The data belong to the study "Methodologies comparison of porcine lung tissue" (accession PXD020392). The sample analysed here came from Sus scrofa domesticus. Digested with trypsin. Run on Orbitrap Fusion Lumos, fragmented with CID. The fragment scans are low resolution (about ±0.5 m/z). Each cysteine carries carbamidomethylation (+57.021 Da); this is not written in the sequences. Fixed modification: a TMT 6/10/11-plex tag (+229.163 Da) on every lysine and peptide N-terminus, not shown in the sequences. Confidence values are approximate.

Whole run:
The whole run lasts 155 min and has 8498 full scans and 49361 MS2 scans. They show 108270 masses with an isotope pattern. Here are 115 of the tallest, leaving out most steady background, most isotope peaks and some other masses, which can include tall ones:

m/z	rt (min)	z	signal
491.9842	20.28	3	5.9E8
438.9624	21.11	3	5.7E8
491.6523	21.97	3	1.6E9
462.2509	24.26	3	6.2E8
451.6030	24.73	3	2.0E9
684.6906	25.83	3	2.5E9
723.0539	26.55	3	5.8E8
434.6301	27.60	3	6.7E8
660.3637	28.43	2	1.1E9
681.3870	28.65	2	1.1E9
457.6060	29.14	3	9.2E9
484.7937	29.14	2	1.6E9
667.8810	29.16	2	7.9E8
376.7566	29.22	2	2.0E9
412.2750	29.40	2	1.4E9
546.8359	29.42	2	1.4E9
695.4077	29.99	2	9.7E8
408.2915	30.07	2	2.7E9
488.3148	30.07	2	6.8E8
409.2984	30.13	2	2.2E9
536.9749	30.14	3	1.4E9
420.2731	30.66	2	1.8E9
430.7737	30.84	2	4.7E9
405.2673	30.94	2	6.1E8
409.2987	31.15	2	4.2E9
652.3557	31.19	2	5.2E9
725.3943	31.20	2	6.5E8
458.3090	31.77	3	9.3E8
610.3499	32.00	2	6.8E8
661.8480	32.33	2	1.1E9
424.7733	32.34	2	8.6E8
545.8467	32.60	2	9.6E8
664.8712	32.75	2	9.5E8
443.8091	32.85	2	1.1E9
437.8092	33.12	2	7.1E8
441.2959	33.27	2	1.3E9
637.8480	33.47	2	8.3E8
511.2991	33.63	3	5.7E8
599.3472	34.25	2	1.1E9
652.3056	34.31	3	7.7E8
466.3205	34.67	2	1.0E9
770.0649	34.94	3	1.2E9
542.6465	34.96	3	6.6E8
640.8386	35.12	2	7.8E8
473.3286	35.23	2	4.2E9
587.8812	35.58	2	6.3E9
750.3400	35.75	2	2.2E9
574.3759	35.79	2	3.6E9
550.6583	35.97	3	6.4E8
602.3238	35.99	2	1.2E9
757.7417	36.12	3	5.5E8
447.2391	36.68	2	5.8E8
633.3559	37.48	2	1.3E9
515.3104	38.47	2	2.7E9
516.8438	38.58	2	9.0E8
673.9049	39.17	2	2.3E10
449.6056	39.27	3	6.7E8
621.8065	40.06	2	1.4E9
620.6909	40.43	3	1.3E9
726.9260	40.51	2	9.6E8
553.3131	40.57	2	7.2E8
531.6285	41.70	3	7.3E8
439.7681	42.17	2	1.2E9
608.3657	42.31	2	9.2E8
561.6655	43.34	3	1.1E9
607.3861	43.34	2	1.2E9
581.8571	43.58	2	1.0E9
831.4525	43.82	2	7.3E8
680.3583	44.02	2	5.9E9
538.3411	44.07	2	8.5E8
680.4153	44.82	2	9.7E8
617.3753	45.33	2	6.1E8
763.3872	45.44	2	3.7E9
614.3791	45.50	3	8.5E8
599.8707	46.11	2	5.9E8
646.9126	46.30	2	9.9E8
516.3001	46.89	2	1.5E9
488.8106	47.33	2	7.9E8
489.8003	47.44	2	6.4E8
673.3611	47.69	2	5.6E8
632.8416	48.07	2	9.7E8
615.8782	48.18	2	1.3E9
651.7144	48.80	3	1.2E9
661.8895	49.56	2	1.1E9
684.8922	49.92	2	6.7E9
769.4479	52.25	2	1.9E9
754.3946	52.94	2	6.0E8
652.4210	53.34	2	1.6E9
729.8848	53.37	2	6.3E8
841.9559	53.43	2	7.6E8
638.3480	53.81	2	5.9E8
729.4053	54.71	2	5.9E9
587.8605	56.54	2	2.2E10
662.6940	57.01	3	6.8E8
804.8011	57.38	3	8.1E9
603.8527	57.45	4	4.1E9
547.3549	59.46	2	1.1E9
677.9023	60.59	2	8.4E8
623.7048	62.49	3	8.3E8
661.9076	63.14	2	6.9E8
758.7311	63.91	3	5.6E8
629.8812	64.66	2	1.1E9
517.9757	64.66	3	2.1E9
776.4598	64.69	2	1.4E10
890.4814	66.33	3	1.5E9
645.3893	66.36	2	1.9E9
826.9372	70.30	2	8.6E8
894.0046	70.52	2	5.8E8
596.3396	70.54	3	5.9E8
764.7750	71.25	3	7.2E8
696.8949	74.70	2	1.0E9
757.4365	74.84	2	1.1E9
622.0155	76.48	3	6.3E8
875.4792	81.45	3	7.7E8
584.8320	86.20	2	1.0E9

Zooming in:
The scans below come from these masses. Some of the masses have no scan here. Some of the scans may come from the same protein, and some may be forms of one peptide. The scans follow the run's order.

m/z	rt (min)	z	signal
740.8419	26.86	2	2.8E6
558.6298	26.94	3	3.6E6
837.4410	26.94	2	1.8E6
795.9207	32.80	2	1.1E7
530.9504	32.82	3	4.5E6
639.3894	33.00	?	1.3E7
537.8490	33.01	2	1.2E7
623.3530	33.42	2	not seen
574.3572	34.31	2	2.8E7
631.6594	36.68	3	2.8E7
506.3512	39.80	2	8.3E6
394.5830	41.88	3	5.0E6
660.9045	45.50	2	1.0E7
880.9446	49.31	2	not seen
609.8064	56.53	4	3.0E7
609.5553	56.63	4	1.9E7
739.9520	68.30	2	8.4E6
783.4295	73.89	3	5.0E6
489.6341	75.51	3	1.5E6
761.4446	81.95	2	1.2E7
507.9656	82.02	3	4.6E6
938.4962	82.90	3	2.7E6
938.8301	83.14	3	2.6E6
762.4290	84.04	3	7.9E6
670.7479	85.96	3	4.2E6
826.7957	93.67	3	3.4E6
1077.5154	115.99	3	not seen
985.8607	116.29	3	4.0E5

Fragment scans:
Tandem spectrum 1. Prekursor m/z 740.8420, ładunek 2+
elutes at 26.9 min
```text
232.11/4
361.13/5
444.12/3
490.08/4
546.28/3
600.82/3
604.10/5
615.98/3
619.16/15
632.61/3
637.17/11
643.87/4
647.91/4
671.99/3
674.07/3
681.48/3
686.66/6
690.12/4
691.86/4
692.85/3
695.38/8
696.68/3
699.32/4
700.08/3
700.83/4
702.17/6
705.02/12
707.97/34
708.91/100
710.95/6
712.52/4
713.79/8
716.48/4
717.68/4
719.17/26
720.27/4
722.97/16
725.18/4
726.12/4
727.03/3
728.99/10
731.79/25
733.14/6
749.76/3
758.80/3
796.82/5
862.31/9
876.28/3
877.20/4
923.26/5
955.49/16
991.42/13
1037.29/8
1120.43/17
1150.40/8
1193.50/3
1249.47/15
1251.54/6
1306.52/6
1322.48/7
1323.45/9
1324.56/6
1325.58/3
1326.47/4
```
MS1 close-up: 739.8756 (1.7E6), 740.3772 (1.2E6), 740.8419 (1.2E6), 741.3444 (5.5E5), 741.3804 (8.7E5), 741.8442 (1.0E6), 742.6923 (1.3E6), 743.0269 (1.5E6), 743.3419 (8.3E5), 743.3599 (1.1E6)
Interpretation: TLCEEEEEGR (0.99)
Protein: EH domain-binding protein 1-like protein 1 isoform 1 (A0A480HZX0)
Assigned peaks:
| m/z | ion |
|---|---|
| 731.79 | precursor-H2O^2+ |
| 1120.43 | b7 |
| 1249.47 | b8 |
| 619.16 | y5 |
| 991.42 | b6 |
| 862.31 | b5 |
| 1150.40 | y9 |
| 1037.29 | y8 |
| 1306.52 | b9 |
| 361.13 | y3 |
| 490.08 | y4 |
| 877.20 | y7 |
| 232.11 | y2 |
| 444.12 | b2 |

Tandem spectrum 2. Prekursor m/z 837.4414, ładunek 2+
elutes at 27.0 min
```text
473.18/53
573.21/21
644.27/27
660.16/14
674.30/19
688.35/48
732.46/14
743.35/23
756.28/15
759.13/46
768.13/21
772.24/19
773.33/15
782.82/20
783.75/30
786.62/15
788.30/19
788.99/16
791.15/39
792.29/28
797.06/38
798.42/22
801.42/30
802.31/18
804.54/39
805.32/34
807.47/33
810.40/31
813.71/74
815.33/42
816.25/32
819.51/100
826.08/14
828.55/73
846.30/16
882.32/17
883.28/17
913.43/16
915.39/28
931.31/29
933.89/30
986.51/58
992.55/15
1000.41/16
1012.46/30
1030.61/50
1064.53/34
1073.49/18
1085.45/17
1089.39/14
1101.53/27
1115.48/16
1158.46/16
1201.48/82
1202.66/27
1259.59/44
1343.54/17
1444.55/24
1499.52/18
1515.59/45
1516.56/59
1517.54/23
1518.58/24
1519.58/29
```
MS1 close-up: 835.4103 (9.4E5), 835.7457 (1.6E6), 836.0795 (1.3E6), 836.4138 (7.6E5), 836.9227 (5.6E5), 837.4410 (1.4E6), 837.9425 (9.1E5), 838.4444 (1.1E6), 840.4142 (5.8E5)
Interpretation: GQGSEAATVAGGQVGR (0.99)
Protein: EH domain-binding protein 1-like protein 1 isoform 1 (A0A480HZX0)
Assigned peaks:
| m/z | ion |
|---|---|
| 828.55 | precursor-H2O^2+ |
| 986.51 | y11 |
| 1030.61 | b9 |
| 688.35 | b5 |
| 1259.59 | y14 |
| 1012.46 | b9-H2O |
| 931.31 | b8 |
| 915.39 | y10 |
| 644.27 | y7 |
| 1101.53 | b10 |
| 743.35 | y8 |
| 573.21 | y6 |
| 1343.54 | b13 |
| 1115.48 | y12 |
| 913.43 | b8-H2O |
| 1158.46 | b11 |

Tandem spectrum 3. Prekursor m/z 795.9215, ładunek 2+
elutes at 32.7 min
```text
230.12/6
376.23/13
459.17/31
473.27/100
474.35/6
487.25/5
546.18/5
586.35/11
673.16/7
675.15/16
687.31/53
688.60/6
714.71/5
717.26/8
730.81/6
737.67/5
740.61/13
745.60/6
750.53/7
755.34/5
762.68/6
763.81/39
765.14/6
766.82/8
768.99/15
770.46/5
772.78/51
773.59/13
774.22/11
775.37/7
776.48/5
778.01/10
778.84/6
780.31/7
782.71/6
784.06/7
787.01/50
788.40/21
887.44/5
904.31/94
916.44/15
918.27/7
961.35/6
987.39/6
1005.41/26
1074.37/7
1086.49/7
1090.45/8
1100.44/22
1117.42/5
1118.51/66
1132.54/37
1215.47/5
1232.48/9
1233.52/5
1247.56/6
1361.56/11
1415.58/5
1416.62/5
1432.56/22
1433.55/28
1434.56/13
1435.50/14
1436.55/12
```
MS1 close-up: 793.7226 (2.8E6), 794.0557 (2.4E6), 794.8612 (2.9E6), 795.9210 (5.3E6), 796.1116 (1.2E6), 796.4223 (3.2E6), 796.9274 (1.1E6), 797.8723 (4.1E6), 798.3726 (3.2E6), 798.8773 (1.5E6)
Interpretation: NDSENDTLPK (0.99)
Protein: Melanoma inhibitory activity protein 2 (MIA2, A0A287A6D5)
Assigned peaks:
| m/z | ion |
|---|---|
| 473.27 | y2 |
| 904.31 | b6 |
| 1118.51 | b8 |
| 687.31 | y4 |
| 787.01 | precursor-H2O^2+ |
| 1132.54 | y8 |
| 459.17 | b2 |
| 1005.41 | b7 |
| 1100.44 | b8-H2O |
| 675.15 | b4 |
| 916.44 | y6 |
| 376.23 | y1 |
| 586.35 | y3 |
| 1090.45 | a8 |
| 474.35 | y2 iso1 |
| 987.39 | b7-H2O |
| 1247.56 | y9 |
| 546.18 | b3 |
| 1215.47 | b9 |
| 887.44 | b6-NH3 |

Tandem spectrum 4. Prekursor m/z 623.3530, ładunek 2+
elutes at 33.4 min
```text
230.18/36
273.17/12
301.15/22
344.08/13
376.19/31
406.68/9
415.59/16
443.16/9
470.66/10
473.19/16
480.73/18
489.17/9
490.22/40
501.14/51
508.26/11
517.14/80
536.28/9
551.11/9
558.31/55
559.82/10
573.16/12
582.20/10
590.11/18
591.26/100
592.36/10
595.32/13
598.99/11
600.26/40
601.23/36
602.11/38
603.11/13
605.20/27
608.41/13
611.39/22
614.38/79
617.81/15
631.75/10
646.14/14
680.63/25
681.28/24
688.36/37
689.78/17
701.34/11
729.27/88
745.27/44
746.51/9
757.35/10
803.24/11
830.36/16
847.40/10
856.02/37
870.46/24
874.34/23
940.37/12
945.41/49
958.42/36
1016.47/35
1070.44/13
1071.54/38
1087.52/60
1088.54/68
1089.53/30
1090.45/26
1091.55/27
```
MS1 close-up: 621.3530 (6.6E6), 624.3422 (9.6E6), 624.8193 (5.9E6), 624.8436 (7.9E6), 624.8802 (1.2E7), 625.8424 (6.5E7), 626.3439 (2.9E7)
Interpretation: AAEVETQLR (0.99)
Protein: EH domain-binding protein 1-like protein 1 isoform 1 (A0A480HZX0)
Assigned peaks:
| m/z | ion |
|---|---|
| 729.27 | b5 |
| 517.14 | y4 |
| 614.38 | precursor-H2O^2+ |
| 501.14 | b3 |
| 945.41 | y8 |
| 745.27 | y6 |
| 600.26 | b4 |
| 1071.54 | b8 |
| 958.42 | b7 |
| 874.34 | y7 |
| 301.15 | b1 |
| 473.19 | a3 |
| 830.36 | b6 |
| 646.14 | y5 |
| 344.08 | a2 |
| 940.37 | b7-H2O |
| 273.17 | a1 |
| 701.34 | a5 |
| 582.20 | b4-H2O |

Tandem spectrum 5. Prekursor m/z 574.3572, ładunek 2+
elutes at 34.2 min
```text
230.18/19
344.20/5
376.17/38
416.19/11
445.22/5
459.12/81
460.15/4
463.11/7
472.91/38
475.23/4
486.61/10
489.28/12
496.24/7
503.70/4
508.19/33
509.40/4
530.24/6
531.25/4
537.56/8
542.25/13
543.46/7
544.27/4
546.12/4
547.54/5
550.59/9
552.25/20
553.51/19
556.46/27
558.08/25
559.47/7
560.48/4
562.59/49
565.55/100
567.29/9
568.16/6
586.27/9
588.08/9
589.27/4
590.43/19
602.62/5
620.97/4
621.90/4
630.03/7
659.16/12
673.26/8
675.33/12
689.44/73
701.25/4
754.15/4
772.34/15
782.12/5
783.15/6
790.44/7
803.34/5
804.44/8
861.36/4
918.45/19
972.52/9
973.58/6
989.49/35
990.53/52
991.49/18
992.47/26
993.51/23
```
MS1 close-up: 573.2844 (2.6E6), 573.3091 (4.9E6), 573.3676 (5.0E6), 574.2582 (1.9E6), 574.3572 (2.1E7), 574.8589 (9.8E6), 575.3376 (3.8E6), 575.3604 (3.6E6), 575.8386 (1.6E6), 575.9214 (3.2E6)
Interpretation: GGDVTLK (0.99)
Protein: Protein NDRG2 (NDRG2, A0A4X1UXH8)
Assigned peaks:
| m/z | ion |
|---|---|
| 565.55 | precursor-H2O^2+ |
| 459.12 | b3 |
| 689.44 | y4 |
| 376.17 | y1 |
| 558.08 | b4 |
| 590.43 | y3 |
| 772.34 | b6 |
| 489.28 | y2 |
| 659.16 | b5 |
| 804.44 | y5 |
| 530.24 | a4 |
| 344.20 | b2 |
| 460.15 | b3 iso1 |
| 861.36 | y6 |

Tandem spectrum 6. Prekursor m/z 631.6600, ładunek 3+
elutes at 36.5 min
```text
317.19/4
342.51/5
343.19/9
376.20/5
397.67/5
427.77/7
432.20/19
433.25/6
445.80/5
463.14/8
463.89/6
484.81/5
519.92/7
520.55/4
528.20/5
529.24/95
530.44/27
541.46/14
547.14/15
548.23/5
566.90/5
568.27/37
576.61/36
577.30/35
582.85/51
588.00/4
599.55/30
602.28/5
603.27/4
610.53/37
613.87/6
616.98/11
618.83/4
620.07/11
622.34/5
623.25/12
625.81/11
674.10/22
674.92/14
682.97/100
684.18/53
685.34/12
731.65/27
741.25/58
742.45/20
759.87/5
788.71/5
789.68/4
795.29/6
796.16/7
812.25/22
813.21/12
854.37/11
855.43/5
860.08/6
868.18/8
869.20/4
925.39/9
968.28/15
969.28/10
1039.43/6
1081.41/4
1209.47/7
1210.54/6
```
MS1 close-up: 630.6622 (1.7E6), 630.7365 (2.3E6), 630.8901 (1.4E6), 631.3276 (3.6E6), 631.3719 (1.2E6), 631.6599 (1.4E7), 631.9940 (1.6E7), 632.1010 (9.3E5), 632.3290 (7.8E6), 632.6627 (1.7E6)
Interpretation: SPDPDLNLQHDGTVR (0.99)
Protein: Synaptopodin-2 (SYNPO2, A0A4X1V8J5)
Assigned peaks:
| m/z | ion |
|---|---|
| 682.97 | y12^2+ |
| 529.24 | b3 |
| 741.25 | b5 |
| 576.61 | y10^2+ |
| 812.25 | y7 |
| 432.20 | y4 |
| 968.28 | b7 |
| 547.14 | y5 |
| 541.46 | b8^2+ |
| 813.21 | y7 iso1 |
| 854.37 | b6 |
| 969.28 | b7 iso1 |
| 925.39 | y8 |
| 463.14 | y8^2+ |
| 1209.47 | b9 |
| 795.29 | y7-NH3 |
| 433.25 | y4 iso1 |
| 1039.43 | y9 |
| 1210.54 | b9 iso1 |
| 788.71 | y14^2+ |
| 548.23 | y5 iso1 |
| 342.51 | y6^2+ |
| 855.43 | b6 iso1 |
| 484.81 | b7^2+ |
| 759.87 | b12^2+ |
| 1081.41 | b8 |
| 317.19 | b1 |

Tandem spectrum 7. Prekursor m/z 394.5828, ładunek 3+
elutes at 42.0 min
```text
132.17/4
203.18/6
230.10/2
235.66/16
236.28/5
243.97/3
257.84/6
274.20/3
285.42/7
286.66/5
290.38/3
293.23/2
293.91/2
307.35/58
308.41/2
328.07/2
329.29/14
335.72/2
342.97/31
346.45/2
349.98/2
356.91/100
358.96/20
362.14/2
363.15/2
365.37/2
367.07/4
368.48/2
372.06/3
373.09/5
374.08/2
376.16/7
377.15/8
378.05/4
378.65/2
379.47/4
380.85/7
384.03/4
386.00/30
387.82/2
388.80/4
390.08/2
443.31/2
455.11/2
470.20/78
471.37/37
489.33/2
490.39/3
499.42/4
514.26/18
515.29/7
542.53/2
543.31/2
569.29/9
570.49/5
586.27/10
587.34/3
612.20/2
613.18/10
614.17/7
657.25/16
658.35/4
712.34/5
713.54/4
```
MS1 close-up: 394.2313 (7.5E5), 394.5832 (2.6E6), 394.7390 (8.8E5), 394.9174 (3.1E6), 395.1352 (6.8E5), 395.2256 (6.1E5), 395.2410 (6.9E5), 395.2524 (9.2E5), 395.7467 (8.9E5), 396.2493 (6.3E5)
Interpretation: FHVVPVVR (0.99)
Protein: Mab-21-like HhH/H2TH-like domain-containing protein (A0A4X1SZY6)
Assigned peaks:
| m/z | ion |
|---|---|
| 356.91 | b4^2+ |
| 470.20 | y4 |
| 307.35 | b3^2+ |
| 514.26 | b2 |
| 235.66 | y4^2+ |
| 613.18 | b3 |
| 569.29 | y5 |
| 377.15 | b1 |
| 515.29 | b2 iso1 |
| 712.34 | b4 |
| 373.09 | y3 |
| 570.49 | y5 iso1 |
| 274.20 | y2 |

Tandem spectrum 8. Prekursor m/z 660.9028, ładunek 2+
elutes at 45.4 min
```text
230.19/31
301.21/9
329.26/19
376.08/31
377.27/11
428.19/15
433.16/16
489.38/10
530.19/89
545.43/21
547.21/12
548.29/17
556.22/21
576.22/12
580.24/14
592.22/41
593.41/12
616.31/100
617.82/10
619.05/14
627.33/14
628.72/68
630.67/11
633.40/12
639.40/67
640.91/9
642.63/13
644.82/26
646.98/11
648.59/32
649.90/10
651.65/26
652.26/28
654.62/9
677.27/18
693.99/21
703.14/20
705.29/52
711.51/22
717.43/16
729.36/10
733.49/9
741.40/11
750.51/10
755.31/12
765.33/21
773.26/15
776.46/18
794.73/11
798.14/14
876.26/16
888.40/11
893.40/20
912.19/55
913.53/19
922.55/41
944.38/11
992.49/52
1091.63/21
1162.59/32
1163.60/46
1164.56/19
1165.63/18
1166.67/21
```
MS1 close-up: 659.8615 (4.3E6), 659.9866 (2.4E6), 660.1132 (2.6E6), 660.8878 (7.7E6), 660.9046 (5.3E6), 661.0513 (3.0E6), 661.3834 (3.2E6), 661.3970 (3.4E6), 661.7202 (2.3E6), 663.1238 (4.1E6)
Interpretation: VVQANFGK (0.99)
Protein: Trans-1,2-dihydrobenzene-1,2-diol dehydrogenase (DHDH, Q9TV69)
Assigned peaks:
| m/z | ion |
|---|---|
| 992.49 | y7 |
| 376.08 | y1 |
| 651.65 | precursor-H2O^2+ |
| 556.22 | b3 |
| 765.33 | y5 |
| 893.40 | y6 |
| 329.26 | b1 |
| 677.27 | y4-NH3 |
| 433.16 | y2 |
| 428.19 | b2 |
| 627.33 | b4 |
| 580.24 | y3 |
| 741.40 | b5 |
| 888.40 | b6 |
| 377.27 | y1 iso1 |
| 301.21 | a1 |

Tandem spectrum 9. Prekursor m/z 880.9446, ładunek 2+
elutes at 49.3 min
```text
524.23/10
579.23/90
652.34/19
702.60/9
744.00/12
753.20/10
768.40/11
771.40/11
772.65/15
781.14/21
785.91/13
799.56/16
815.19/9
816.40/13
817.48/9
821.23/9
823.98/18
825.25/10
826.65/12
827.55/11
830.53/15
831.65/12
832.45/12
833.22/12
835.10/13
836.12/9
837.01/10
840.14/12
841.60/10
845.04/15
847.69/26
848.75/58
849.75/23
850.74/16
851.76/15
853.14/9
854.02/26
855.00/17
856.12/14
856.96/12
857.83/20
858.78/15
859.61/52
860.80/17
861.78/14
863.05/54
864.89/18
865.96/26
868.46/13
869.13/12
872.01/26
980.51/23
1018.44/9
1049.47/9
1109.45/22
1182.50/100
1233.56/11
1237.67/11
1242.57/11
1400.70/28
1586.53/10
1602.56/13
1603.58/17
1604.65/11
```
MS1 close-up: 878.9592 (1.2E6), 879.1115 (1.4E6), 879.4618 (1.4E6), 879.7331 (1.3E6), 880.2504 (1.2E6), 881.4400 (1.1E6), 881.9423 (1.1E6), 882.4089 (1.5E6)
Interpretation: MYQTQVSDAGLYR (0.99)
Protein: Prostaglandin F2 receptor negative regulator (A0A8D1GPE4)
Assigned peaks:
| m/z | ion |
|---|---|
| 1182.50 | b8 |
| 579.23 | y5 |
| 1400.70 | y12 |
| 872.01 | precursor-H2O^2+ |
| 980.51 | b6 |
| 1109.45 | y10 |
| 781.14 | y7 |
| 652.34 | b3 |
| 1237.67 | y11 |
| 753.20 | b4 |
| 1586.53 | b12 |
| 524.23 | b2 |
| 1049.47 | b7-H2O |

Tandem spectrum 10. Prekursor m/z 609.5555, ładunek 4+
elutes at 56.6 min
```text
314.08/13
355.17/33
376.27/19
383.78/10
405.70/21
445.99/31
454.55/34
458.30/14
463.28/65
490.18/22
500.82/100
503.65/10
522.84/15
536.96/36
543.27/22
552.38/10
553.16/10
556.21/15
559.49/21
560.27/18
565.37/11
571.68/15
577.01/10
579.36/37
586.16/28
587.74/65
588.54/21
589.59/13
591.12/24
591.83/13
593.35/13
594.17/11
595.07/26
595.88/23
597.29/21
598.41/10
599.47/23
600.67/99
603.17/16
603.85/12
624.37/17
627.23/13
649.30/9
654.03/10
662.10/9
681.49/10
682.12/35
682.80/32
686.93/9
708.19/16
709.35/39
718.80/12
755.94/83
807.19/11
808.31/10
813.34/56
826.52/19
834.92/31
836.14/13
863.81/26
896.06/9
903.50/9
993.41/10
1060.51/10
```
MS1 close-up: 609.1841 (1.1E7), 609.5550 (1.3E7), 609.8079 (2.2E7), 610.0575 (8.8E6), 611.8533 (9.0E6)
Interpretation: LDHNTDFFSEPFEHNK (0.99)
Protein: 1,4-alpha-glucan-branching enzyme (GBE1, A0A4X1UK09)
Assigned peaks:
| m/z | ion |
|---|---|
| 500.82 | y6^2+ |
| 755.94 | y10^2+ |
| 463.28 | b6^2+ |
| 813.34 | y11^2+ |
| 709.35 | b4 or b10-H2O^2+ |
| 682.12 | y9^2+ |
| 355.17 | b4^2+ |
| 863.81 | y12^2+ |
| 595.07 | b3 |
| 490.18 | y2 |
| 405.70 | b5^2+ |
| 376.27 | y1 |
| 458.30 | b2 |
| 627.23 | y3 |
| 565.37 | y7^2+ |
| 903.50 | y5 |

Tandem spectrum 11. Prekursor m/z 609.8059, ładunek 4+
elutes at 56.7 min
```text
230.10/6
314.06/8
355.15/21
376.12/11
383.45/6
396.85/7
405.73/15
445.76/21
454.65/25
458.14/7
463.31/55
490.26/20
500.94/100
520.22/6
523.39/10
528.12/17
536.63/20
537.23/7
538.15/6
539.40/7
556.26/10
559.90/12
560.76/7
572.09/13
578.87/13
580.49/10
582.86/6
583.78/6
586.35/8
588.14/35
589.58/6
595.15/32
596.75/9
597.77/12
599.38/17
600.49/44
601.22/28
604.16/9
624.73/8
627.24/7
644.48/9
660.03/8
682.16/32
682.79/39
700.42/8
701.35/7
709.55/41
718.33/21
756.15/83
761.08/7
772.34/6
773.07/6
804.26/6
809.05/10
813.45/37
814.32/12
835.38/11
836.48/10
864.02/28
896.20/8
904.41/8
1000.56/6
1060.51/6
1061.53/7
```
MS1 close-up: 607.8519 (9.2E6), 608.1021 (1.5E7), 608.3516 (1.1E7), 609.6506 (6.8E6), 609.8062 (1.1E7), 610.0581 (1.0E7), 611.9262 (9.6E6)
Interpretation: LDHNTDFFSEPFEHNK with an M+1 precursor (0.99)
Protein: 1,4-alpha-glucan-branching enzyme (GBE1, A0A4X1UK09)
Assigned peaks:
| m/z | ion |
|---|---|
| 500.94 | y6^2+ |
| 756.15 | y4 or y10^2+ |
| 463.31 | b6^2+ |
| 682.79 | y9^2+ |
| 813.45 | y11^2+ |
| 595.15 | b3 |
| 601.22 | b8-H2O^2+ |
| 864.02 | y12^2+ |
| 718.33 | b10^2+ |
| 355.15 | b4^2+ |
| 490.26 | y2 |
| 536.63 | b7^2+ or y11-H2O^3+ |
| 405.73 | b5^2+ |
| 376.12 | y1 |
| 660.03 | y14^3+ |
| 314.06 | y3^2+ |
| 458.14 | b2 |
| 627.24 | y3 |
| 804.26 | y11-H2O^2+ |
| 1000.56 | y6 |

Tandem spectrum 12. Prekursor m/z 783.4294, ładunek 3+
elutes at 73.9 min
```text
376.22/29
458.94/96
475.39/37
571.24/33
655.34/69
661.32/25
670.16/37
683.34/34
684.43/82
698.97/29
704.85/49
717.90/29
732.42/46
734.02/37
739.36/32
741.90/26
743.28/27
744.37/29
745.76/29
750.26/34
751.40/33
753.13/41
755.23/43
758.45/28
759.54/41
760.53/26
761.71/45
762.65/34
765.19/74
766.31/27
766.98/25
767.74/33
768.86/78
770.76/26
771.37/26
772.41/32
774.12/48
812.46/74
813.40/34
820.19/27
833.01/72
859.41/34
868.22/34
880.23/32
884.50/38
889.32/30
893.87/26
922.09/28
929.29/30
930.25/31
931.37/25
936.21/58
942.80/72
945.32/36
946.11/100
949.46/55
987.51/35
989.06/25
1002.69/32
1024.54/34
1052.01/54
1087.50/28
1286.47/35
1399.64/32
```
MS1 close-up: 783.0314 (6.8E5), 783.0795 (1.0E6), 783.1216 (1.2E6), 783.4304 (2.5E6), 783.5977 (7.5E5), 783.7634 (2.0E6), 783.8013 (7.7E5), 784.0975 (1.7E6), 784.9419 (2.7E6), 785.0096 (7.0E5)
Interpretation: NDPQSITADDLHQLLIVAR (0.99)
Protein: Mini-chromosome maintenance complex-binding protein (MCMBP, A0A4X1SSW5)
Assigned peaks:
| m/z | ion |
|---|---|
| 946.11 | b15^2+ |
| 684.43 | y6 |
| 768.86 | b12^2+ |
| 812.46 | y7 |
| 833.01 | y15^2+ or b13^2+ |
| 949.46 | y8 |
| 1052.01 | b17^2+ |
| 884.50 | b6 |
| 945.32 | y17^2+ |
| 1286.47 | b10 |
| 813.40 | y7 iso1 |
| 571.24 | y5 |
| 1002.69 | b16^2+ |
| 1399.64 | b11 |
| 889.32 | b14^2+ |
| 1087.50 | b18^2+ |
| 743.28 | a5 |
| 771.37 | b5 |

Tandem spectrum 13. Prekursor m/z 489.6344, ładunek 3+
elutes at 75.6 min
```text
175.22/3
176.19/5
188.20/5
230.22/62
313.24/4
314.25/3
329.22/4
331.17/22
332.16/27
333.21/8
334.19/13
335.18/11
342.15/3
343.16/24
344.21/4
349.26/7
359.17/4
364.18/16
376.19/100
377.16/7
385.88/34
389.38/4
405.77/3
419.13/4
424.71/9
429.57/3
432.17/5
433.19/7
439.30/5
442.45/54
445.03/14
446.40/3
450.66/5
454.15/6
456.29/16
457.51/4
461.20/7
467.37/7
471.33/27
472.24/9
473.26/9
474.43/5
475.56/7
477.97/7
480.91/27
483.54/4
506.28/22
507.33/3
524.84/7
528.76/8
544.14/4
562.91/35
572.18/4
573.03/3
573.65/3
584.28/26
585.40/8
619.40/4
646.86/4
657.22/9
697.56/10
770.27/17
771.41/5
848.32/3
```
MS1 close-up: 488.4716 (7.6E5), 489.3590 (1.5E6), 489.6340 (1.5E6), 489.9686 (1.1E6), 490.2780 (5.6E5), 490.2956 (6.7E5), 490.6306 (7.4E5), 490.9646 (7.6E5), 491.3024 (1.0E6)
Interpretation: GGIEALLQLPAR (0.99)
Protein: Mab-21-like HhH/H2TH-like domain-containing protein (A0A4X1SZY6)
Assigned peaks:
| m/z | ion |
|---|---|
| 442.45 | b7^2+ |
| 385.88 | b6^2+ |
| 584.28 | y5 |
| 343.16 | y3 |
| 506.28 | b8^2+ or y9^2+ |
| 770.27 | b6 |
| 456.29 | y4 |
| 697.56 | y6 |
| 657.22 | b5 |
| 585.40 | y5 iso1 |
| 349.26 | y6^2+ |
| 771.41 | b6 iso1 |
| 405.77 | y7^2+ |

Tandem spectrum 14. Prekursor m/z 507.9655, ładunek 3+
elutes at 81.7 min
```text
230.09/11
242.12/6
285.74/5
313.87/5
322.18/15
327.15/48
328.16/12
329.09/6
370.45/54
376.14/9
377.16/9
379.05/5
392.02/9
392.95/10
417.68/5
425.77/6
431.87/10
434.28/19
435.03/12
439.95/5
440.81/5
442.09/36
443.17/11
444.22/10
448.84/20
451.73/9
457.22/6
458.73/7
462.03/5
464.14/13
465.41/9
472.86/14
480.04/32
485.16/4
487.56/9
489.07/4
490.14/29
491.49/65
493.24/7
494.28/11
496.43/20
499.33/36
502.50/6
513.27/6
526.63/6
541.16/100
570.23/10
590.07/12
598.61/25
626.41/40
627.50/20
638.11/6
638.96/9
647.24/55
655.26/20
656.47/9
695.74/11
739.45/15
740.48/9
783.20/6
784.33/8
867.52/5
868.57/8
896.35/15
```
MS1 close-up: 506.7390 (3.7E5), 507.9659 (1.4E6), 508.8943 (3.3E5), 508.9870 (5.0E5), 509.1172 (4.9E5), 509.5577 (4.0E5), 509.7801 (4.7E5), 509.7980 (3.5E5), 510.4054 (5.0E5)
Interpretation: VALILQNVDPPN (0.99)
Protein: 1,4-alpha-glucan-branching enzyme (GBE1, A0A4X1UK09)
Assigned peaks:
| m/z | ion |
|---|---|
| 541.16 | y5 |
| 491.49 | b7^2+ |
| 647.24 | b10^2+ |
| 370.45 | b5^2+ |
| 327.15 | y3 |
| 626.41 | b4 |
| 442.09 | y4 |
| 598.61 | b9^2+ |
| 655.26 | y6 |
| 627.50 | b4 iso1 |
| 434.28 | b6^2+ |
| 896.35 | y8 |
| 739.45 | b5 |
| 443.17 | y4 iso1 |
| 230.09 | y2 |
| 740.48 | b5 iso1 |
| 513.27 | b3 |
| 783.20 | y7 |
| 867.52 | b6 |

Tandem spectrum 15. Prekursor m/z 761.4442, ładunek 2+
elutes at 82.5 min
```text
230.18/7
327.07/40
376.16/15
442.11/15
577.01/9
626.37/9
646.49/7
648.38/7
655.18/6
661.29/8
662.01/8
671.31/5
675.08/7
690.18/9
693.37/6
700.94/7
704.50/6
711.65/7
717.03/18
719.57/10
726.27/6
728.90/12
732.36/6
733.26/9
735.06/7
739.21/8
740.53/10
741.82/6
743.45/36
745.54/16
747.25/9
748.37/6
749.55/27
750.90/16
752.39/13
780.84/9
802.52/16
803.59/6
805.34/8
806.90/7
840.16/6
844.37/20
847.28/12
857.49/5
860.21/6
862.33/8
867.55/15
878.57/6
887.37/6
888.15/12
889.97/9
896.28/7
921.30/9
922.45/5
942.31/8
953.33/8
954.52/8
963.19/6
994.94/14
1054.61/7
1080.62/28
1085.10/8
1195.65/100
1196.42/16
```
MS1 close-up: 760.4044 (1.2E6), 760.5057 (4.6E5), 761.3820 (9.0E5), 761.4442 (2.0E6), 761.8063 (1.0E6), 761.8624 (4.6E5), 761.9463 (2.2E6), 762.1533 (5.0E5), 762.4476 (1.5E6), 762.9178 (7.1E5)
The same neutral mass as scan 14, at another charge. Shared peaks include that scan's b4, b6, y2, y3, y4, y6 and y8.
Interpretation: VALILQNVDPPN (0.99)
Protein: 1,4-alpha-glucan-branching enzyme (GBE1, A0A4X1UK09)
Assigned peaks:
| m/z | ion |
|---|---|
| 1195.65 | b9 |
| 327.07 | y3 |
| 1080.62 | b8 |
| 867.55 | b6 |
| 442.11 | y4 |
| 752.39 | precursor-H2O^2+ |
| 626.37 | b4 |
| 896.28 | y8 |
| 230.18 | y2 |
| 655.18 | y6 |

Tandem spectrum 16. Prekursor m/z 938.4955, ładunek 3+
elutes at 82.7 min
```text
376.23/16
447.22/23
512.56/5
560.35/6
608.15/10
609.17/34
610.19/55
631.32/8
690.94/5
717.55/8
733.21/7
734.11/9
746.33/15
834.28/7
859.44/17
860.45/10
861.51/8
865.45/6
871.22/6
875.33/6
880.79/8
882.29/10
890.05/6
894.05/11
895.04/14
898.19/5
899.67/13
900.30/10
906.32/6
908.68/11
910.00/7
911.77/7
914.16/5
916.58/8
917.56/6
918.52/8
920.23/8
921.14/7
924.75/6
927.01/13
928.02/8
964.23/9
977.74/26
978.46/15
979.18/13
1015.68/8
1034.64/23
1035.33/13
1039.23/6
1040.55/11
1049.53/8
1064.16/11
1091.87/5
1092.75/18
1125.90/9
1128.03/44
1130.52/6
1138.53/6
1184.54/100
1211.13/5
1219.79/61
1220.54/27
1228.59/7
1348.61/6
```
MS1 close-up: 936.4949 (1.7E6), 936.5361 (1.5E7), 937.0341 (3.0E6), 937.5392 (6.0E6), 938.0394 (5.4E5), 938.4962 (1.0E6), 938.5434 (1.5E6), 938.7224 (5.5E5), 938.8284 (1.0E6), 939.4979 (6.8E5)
Interpretation: HEAEEGAALSQLSMDGVLDAIAK (0.99)
Protein: Exocyst complex component 3 (EXOC3, A0A8D0WN25)
Assigned peaks:
| m/z | ion |
|---|---|
| 1184.54 | b21^2+ |
| 1219.79 | b22^2+ |
| 1128.03 | b20^2+ |
| 977.74 | b17^2+ |
| 447.22 | y2 |
| 1034.64 | b18^2+ |
| 859.44 | y6 |
| 376.23 | y1 |
| 746.33 | y5 |
| 899.67 | b15^2+ |
| 882.29 | b6 |
| 860.45 | y6 iso1 |
| 631.32 | y4 |
| 1015.68 | y8 |
| 733.21 | b12^2+ |
| 560.35 | y3 |
| 1348.61 | y11 |
| 1130.52 | y9 |
| 1091.87 | b19^2+ |

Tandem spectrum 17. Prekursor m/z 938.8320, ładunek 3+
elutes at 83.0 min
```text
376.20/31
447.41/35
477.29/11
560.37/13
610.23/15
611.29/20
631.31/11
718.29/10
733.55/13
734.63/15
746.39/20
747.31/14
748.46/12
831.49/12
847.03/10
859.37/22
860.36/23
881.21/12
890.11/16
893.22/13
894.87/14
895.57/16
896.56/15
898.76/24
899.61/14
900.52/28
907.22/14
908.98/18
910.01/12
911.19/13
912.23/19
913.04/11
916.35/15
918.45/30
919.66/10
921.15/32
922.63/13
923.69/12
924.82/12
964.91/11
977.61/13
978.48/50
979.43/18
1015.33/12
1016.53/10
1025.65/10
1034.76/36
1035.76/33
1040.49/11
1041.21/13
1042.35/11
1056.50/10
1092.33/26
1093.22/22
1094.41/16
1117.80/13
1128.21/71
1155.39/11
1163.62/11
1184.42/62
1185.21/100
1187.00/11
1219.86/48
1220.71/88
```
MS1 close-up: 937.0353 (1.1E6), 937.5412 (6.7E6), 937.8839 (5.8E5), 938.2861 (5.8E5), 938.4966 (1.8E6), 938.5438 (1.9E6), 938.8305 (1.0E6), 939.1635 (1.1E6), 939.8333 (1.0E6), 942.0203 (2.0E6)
Interpretation: HEAEEGAALSQLSMDGVLDAIAK with an M+1 precursor (0.85); alternatively another sequence or form (0.15)
Protein: Exocyst complex component 3 (EXOC3, A0A8D0WN25)
Assigned peaks:
| m/z | ion |
|---|---|
| 1184.42 | b21^2+ |
| 1219.86 | b22^2+ |
| 1034.76 | b18^2+ |
| 447.41 | y2 |
| 376.20 | y1 |
| 1092.33 | b19^2+ |
| 859.37 | y6 |
| 746.39 | y5 |
| 895.57 | y15^2+ |
| 560.37 | y3 |
| 733.55 | b12^2+ |
| 631.31 | y4 |
| 477.29 | b7^2+ |

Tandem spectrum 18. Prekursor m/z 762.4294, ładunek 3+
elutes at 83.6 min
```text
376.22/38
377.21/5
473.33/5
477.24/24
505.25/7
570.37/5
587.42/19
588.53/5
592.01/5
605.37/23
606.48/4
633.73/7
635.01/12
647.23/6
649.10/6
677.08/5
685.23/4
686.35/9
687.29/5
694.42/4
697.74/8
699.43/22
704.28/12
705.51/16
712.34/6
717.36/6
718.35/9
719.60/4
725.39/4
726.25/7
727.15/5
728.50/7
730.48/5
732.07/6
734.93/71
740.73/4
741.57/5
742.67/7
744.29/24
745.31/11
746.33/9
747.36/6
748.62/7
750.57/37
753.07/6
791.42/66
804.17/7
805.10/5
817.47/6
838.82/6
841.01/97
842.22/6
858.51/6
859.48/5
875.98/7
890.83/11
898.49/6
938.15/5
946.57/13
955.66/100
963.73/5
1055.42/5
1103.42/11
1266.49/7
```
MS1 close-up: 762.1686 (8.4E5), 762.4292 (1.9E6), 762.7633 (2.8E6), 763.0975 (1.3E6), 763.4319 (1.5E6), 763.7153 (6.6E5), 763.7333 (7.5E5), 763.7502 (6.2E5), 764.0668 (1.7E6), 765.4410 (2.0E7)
Interpretation: EGPGQSLEQLEALVQTK (0.99)
Protein: Homer protein homolog 3 (HOMER3, A0A8D1B4E1)
Assigned peaks:
| m/z | ion |
|---|---|
| 955.66 | b16^2+ |
| 841.01 | b14^2+ |
| 734.93 | b12^2+ |
| 791.42 | b13^2+ |
| 376.22 | y1 |
| 750.57 | y11^2+ |
| 477.24 | y2 |
| 605.37 | y3 |
| 699.43 | b11^2+ |
| 587.42 | y3-H2O |
| 946.57 | b16-H2O^2+ |
| 704.28 | y4 |
| 635.01 | b10^2+ |
| 686.35 | y4-H2O |
| 898.49 | b7 |
| 817.47 | y5 |
| 858.51 | y13^2+ |
| 570.37 | b4 |
| 377.21 | y1 iso1 |
| 687.29 | y4-H2O iso1 |
| 588.53 | y3-H2O iso1 |
| 606.48 | y3 iso1 |
| 694.42 | y10^2+ |

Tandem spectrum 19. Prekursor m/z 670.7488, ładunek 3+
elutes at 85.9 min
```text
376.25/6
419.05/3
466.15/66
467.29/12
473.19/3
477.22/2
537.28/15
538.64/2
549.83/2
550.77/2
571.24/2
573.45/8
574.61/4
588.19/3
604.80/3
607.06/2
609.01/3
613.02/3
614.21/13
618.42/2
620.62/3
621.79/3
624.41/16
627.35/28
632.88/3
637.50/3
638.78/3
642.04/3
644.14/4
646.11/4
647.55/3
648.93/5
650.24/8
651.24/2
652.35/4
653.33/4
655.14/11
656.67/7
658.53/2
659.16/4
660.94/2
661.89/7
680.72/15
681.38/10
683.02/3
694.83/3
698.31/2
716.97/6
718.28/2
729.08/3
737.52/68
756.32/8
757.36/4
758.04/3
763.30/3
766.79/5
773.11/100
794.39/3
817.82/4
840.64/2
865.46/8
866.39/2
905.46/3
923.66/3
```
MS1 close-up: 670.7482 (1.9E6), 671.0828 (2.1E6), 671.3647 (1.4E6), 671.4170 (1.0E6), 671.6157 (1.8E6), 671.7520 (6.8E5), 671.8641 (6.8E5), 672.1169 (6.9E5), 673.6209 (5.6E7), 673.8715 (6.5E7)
Interpretation: AGLALPLPEGVLLAPPPR (0.90)
Protein: V-type proton ATPase subunit a (A0A8D1P889)
Assigned peaks:
| m/z | ion |
|---|---|
| 773.11 | b14^2+ |
| 737.52 | b13^2+ |
| 466.15 | y4 |
| 627.35 | a5 |
| 624.41 | b11^2+ |
| 537.28 | y5 |
| 680.72 | b12^2+ |
| 467.29 | y4 iso1 |
| 655.14 | b5 |
| 865.46 | b7 |
| 650.24 | y6 |
| 763.30 | y7 |
| 866.39 | b7 iso1 |
| 651.24 | y6 iso1 |

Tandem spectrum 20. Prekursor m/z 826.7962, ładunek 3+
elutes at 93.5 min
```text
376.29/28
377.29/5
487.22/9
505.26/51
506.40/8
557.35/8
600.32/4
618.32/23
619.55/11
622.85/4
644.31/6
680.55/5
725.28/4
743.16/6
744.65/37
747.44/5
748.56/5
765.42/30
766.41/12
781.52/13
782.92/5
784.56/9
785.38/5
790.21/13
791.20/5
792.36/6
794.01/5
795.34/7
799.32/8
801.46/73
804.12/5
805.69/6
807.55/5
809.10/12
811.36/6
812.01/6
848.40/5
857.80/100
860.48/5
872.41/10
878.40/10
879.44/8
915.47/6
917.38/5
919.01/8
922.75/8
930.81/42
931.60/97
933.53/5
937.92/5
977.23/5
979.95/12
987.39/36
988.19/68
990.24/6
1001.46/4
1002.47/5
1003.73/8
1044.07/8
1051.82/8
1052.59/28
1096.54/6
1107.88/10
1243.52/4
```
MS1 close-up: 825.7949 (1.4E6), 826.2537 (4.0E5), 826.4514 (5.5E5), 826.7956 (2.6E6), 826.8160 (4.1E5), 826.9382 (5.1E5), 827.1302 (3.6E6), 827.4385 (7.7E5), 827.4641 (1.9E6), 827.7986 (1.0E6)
Interpretation: LINSQSELEDEILFLEK (0.99)
Protein: Melanoma inhibitory activity protein 2 (MIA2, A0A287A6D5)
Assigned peaks:
| m/z | ion |
|---|---|
| 857.80 | b13^2+ |
| 505.26 | y2 |
| 930.81 | b14^2+ |
| 744.65 | b11^2+ |
| 987.39 | b15^2+ |
| 765.42 | y4 |
| 376.29 | y1 |
| 618.32 | y3 |
| 766.41 | y4 iso1 |
| 878.40 | y5 |
| 872.41 | b6 |
| 487.22 | y2-H2O |
| 1051.82 | b16^2+ |
| 506.40 | y2 iso1 |
| 1096.54 | b8-H2O |
| 804.12 | y11^2+ |
| 377.29 | y1 iso1 |
| 848.40 | b13-H2O^2+ |
| 747.44 | y4-H2O |
| 860.48 | y5-H2O |
| 1243.52 | b9 |
| 600.32 | y3-H2O |
| 1001.46 | b7 |

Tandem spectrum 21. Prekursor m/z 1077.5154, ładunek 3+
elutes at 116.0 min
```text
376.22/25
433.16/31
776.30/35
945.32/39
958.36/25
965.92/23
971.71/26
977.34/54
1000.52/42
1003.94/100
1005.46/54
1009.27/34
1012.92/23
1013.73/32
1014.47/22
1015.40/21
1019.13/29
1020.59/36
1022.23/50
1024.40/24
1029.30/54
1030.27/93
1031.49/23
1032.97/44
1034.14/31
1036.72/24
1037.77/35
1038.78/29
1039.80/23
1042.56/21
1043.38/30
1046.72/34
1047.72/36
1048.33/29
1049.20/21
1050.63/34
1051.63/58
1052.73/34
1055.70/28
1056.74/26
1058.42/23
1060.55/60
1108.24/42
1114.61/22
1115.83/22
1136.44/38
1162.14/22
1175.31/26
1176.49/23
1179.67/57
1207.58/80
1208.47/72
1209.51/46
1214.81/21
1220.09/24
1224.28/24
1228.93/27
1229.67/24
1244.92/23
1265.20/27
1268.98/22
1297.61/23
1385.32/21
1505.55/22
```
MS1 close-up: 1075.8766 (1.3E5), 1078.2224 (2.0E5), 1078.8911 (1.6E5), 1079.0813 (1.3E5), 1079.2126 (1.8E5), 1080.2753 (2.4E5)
Interpretation: unknown

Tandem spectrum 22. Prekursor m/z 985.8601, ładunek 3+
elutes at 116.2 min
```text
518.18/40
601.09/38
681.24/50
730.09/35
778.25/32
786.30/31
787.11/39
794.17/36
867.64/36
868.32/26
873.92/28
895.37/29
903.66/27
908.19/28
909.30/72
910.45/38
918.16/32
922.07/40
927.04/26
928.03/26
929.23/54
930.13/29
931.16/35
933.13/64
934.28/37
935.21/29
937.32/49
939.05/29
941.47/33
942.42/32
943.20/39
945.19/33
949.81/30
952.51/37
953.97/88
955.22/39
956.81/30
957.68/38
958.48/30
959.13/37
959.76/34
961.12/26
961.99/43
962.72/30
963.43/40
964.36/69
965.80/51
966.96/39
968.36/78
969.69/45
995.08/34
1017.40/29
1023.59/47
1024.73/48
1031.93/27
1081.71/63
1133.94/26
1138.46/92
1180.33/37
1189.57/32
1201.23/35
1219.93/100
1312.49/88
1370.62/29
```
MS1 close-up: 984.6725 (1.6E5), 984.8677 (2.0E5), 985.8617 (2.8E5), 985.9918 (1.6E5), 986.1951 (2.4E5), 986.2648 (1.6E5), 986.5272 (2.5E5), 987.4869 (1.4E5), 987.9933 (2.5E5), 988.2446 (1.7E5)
Interpretation: YGQVTPLEIDILYQLADLYNATGR (0.90)
Protein: Solute carrier family 25 member 12 (SLC25A12, A0A8D1PGY1)
Assigned peaks:
| m/z | ion |
|---|---|
| 1219.93 | b19^2+ |
| 1138.46 | b18^2+ |
| 1312.49 | b21^2+ |
| 909.30 | y8 |
| 1081.71 | b17^2+ |
| 681.24 | y6 |
| 518.18 | y5 |
| 910.45 | y8 iso1 |
| 794.17 | y7 |
| 1189.57 | y21^2+ |
| 778.25 | b5 |
| 786.30 | b12^2+ |
| 1031.93 | y18-H2O^2+ |
| 868.32 | b13^2+ |

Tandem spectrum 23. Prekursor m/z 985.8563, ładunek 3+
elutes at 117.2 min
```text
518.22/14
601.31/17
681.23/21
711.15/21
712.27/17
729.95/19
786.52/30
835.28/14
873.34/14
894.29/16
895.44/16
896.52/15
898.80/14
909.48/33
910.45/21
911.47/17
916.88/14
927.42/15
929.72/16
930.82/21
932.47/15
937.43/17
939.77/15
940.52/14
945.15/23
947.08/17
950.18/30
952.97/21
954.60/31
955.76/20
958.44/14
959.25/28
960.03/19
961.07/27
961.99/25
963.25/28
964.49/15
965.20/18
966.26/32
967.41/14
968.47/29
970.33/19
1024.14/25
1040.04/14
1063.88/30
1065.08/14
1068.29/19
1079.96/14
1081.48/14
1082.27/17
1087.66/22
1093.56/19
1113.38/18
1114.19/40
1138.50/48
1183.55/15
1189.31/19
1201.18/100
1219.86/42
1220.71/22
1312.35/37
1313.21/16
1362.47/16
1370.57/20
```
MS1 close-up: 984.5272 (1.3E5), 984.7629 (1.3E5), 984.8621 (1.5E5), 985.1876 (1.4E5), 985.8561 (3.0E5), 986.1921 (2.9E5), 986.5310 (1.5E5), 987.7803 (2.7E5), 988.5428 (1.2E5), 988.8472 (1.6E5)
The same precursor as scan 22. Recurring here: that scan's b12^2+, b18^2+, b19^2+, b21^2+, y5, y6 and y8.
Interpretation: YGQVTPLEIDILYQLADLYNATGR (0.60); alternatively another sequence or form (0.40)
Protein: Solute carrier family 25 member 12 (SLC25A12, A0A8D1PGY1), if the peptide is right
Assigned peaks:
| m/z | ion |
|---|---|
| 1138.50 | b18^2+ |
| 1219.86 | b19^2+ |
| 1312.35 | b21^2+ |
| 909.48 | y8 |
| 786.52 | b12^2+ |
| 1024.14 | b16^2+ |
| 910.45 | y8 iso1 |
| 681.23 | y6 |
| 1093.56 | y10 |
| 518.22 | y5 |

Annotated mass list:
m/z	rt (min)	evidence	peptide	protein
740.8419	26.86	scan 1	TLCEEEEEGR	EH domain-binding protein 1-like protein 1 isoform 1 (A0A480HZX0)
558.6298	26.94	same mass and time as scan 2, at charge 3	GQGSEAATVAGGQVGR	EH domain-binding protein 1-like protein 1 isoform 1 (A0A480HZX0)
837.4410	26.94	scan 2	GQGSEAATVAGGQVGR	EH domain-binding protein 1-like protein 1 isoform 1 (A0A480HZX0)
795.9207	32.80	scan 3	NDSENDTLPK	MIA2
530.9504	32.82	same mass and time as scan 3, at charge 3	NDSENDTLPK	MIA2
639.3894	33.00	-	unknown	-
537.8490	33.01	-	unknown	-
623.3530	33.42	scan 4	AAEVETQLR	EH domain-binding protein 1-like protein 1 isoform 1 (A0A480HZX0)
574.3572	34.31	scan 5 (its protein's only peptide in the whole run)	GGDVTLK	NDRG2 (rests on one peptide)
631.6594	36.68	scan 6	SPDPDLNLQHDGTVR	SYNPO2
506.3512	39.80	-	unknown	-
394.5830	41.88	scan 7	FHVVPVVR	Mab-21-like HhH/H2TH-like domain-containing protein (A0A4X1SZY6)
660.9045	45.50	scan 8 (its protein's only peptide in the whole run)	VVQANFGK	DHDH (rests on one peptide)
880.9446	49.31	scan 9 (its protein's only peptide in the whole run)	MYQTQVSDAGLYR	Prostaglandin F2 receptor negative regulator (A0A8D1GPE4) (rests on one peptide)
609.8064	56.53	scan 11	LDHNTDFFSEPFEHNK with an M+1 precursor	GBE1
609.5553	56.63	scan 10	LDHNTDFFSEPFEHNK	GBE1
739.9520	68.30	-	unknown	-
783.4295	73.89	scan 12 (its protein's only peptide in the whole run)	NDPQSITADDLHQLLIVAR	MCMBP (rests on one peptide)
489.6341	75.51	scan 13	GGIEALLQLPAR	Mab-21-like HhH/H2TH-like domain-containing protein (A0A4X1SZY6)
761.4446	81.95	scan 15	VALILQNVDPPN	GBE1
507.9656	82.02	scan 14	VALILQNVDPPN	GBE1
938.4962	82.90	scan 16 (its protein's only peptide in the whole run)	HEAEEGAALSQLSMDGVLDAIAK	EXOC3 (rests on one peptide)
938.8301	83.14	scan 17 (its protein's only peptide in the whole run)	HEAEEGAALSQLSMDGVLDAIAK with an M+1 precursor	EXOC3 (rests on one peptide)
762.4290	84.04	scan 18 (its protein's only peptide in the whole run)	EGPGQSLEQLEALVQTK	HOMER3 (rests on one peptide)
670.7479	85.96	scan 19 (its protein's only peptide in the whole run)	AGLALPLPEGVLLAPPPR	V-type proton ATPase subunit a (A0A8D1P889) (rests on one peptide)
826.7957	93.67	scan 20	LINSQSELEDEILFLEK	MIA2
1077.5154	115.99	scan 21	unknown	-
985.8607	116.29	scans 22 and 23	YGQVTPLEIDILYQLADLYNATGR	SLC25A12

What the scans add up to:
- Scans 1, 2 and 4: 3 peptides of EH domain-binding protein 1-like protein 1 isoform 1 (A0A480HZX0). These scans cover residues 219-228, 261-276 and 1413-1421 of its 1555 residues.
- Scans 3 and 20: 2 peptides of Melanoma inhibitory activity protein 2 (MIA2, A0A287A6D5). These scans cover residues 744-760 and 907-916 of its 1410 residues.
- Scans 7 and 13: 2 peptides of Mab-21-like HhH/H2TH-like domain-containing protein (A0A4X1SZY6). These scans cover residues 193-200 and 384-395 of its 441 residues.
- Scans 10, 11, 14 and 15: 2 peptides of 1,4-alpha-glucan-branching enzyme (GBE1, A0A4X1UK09). These scans cover residues 663-678 and 691-702 of its 702 residues.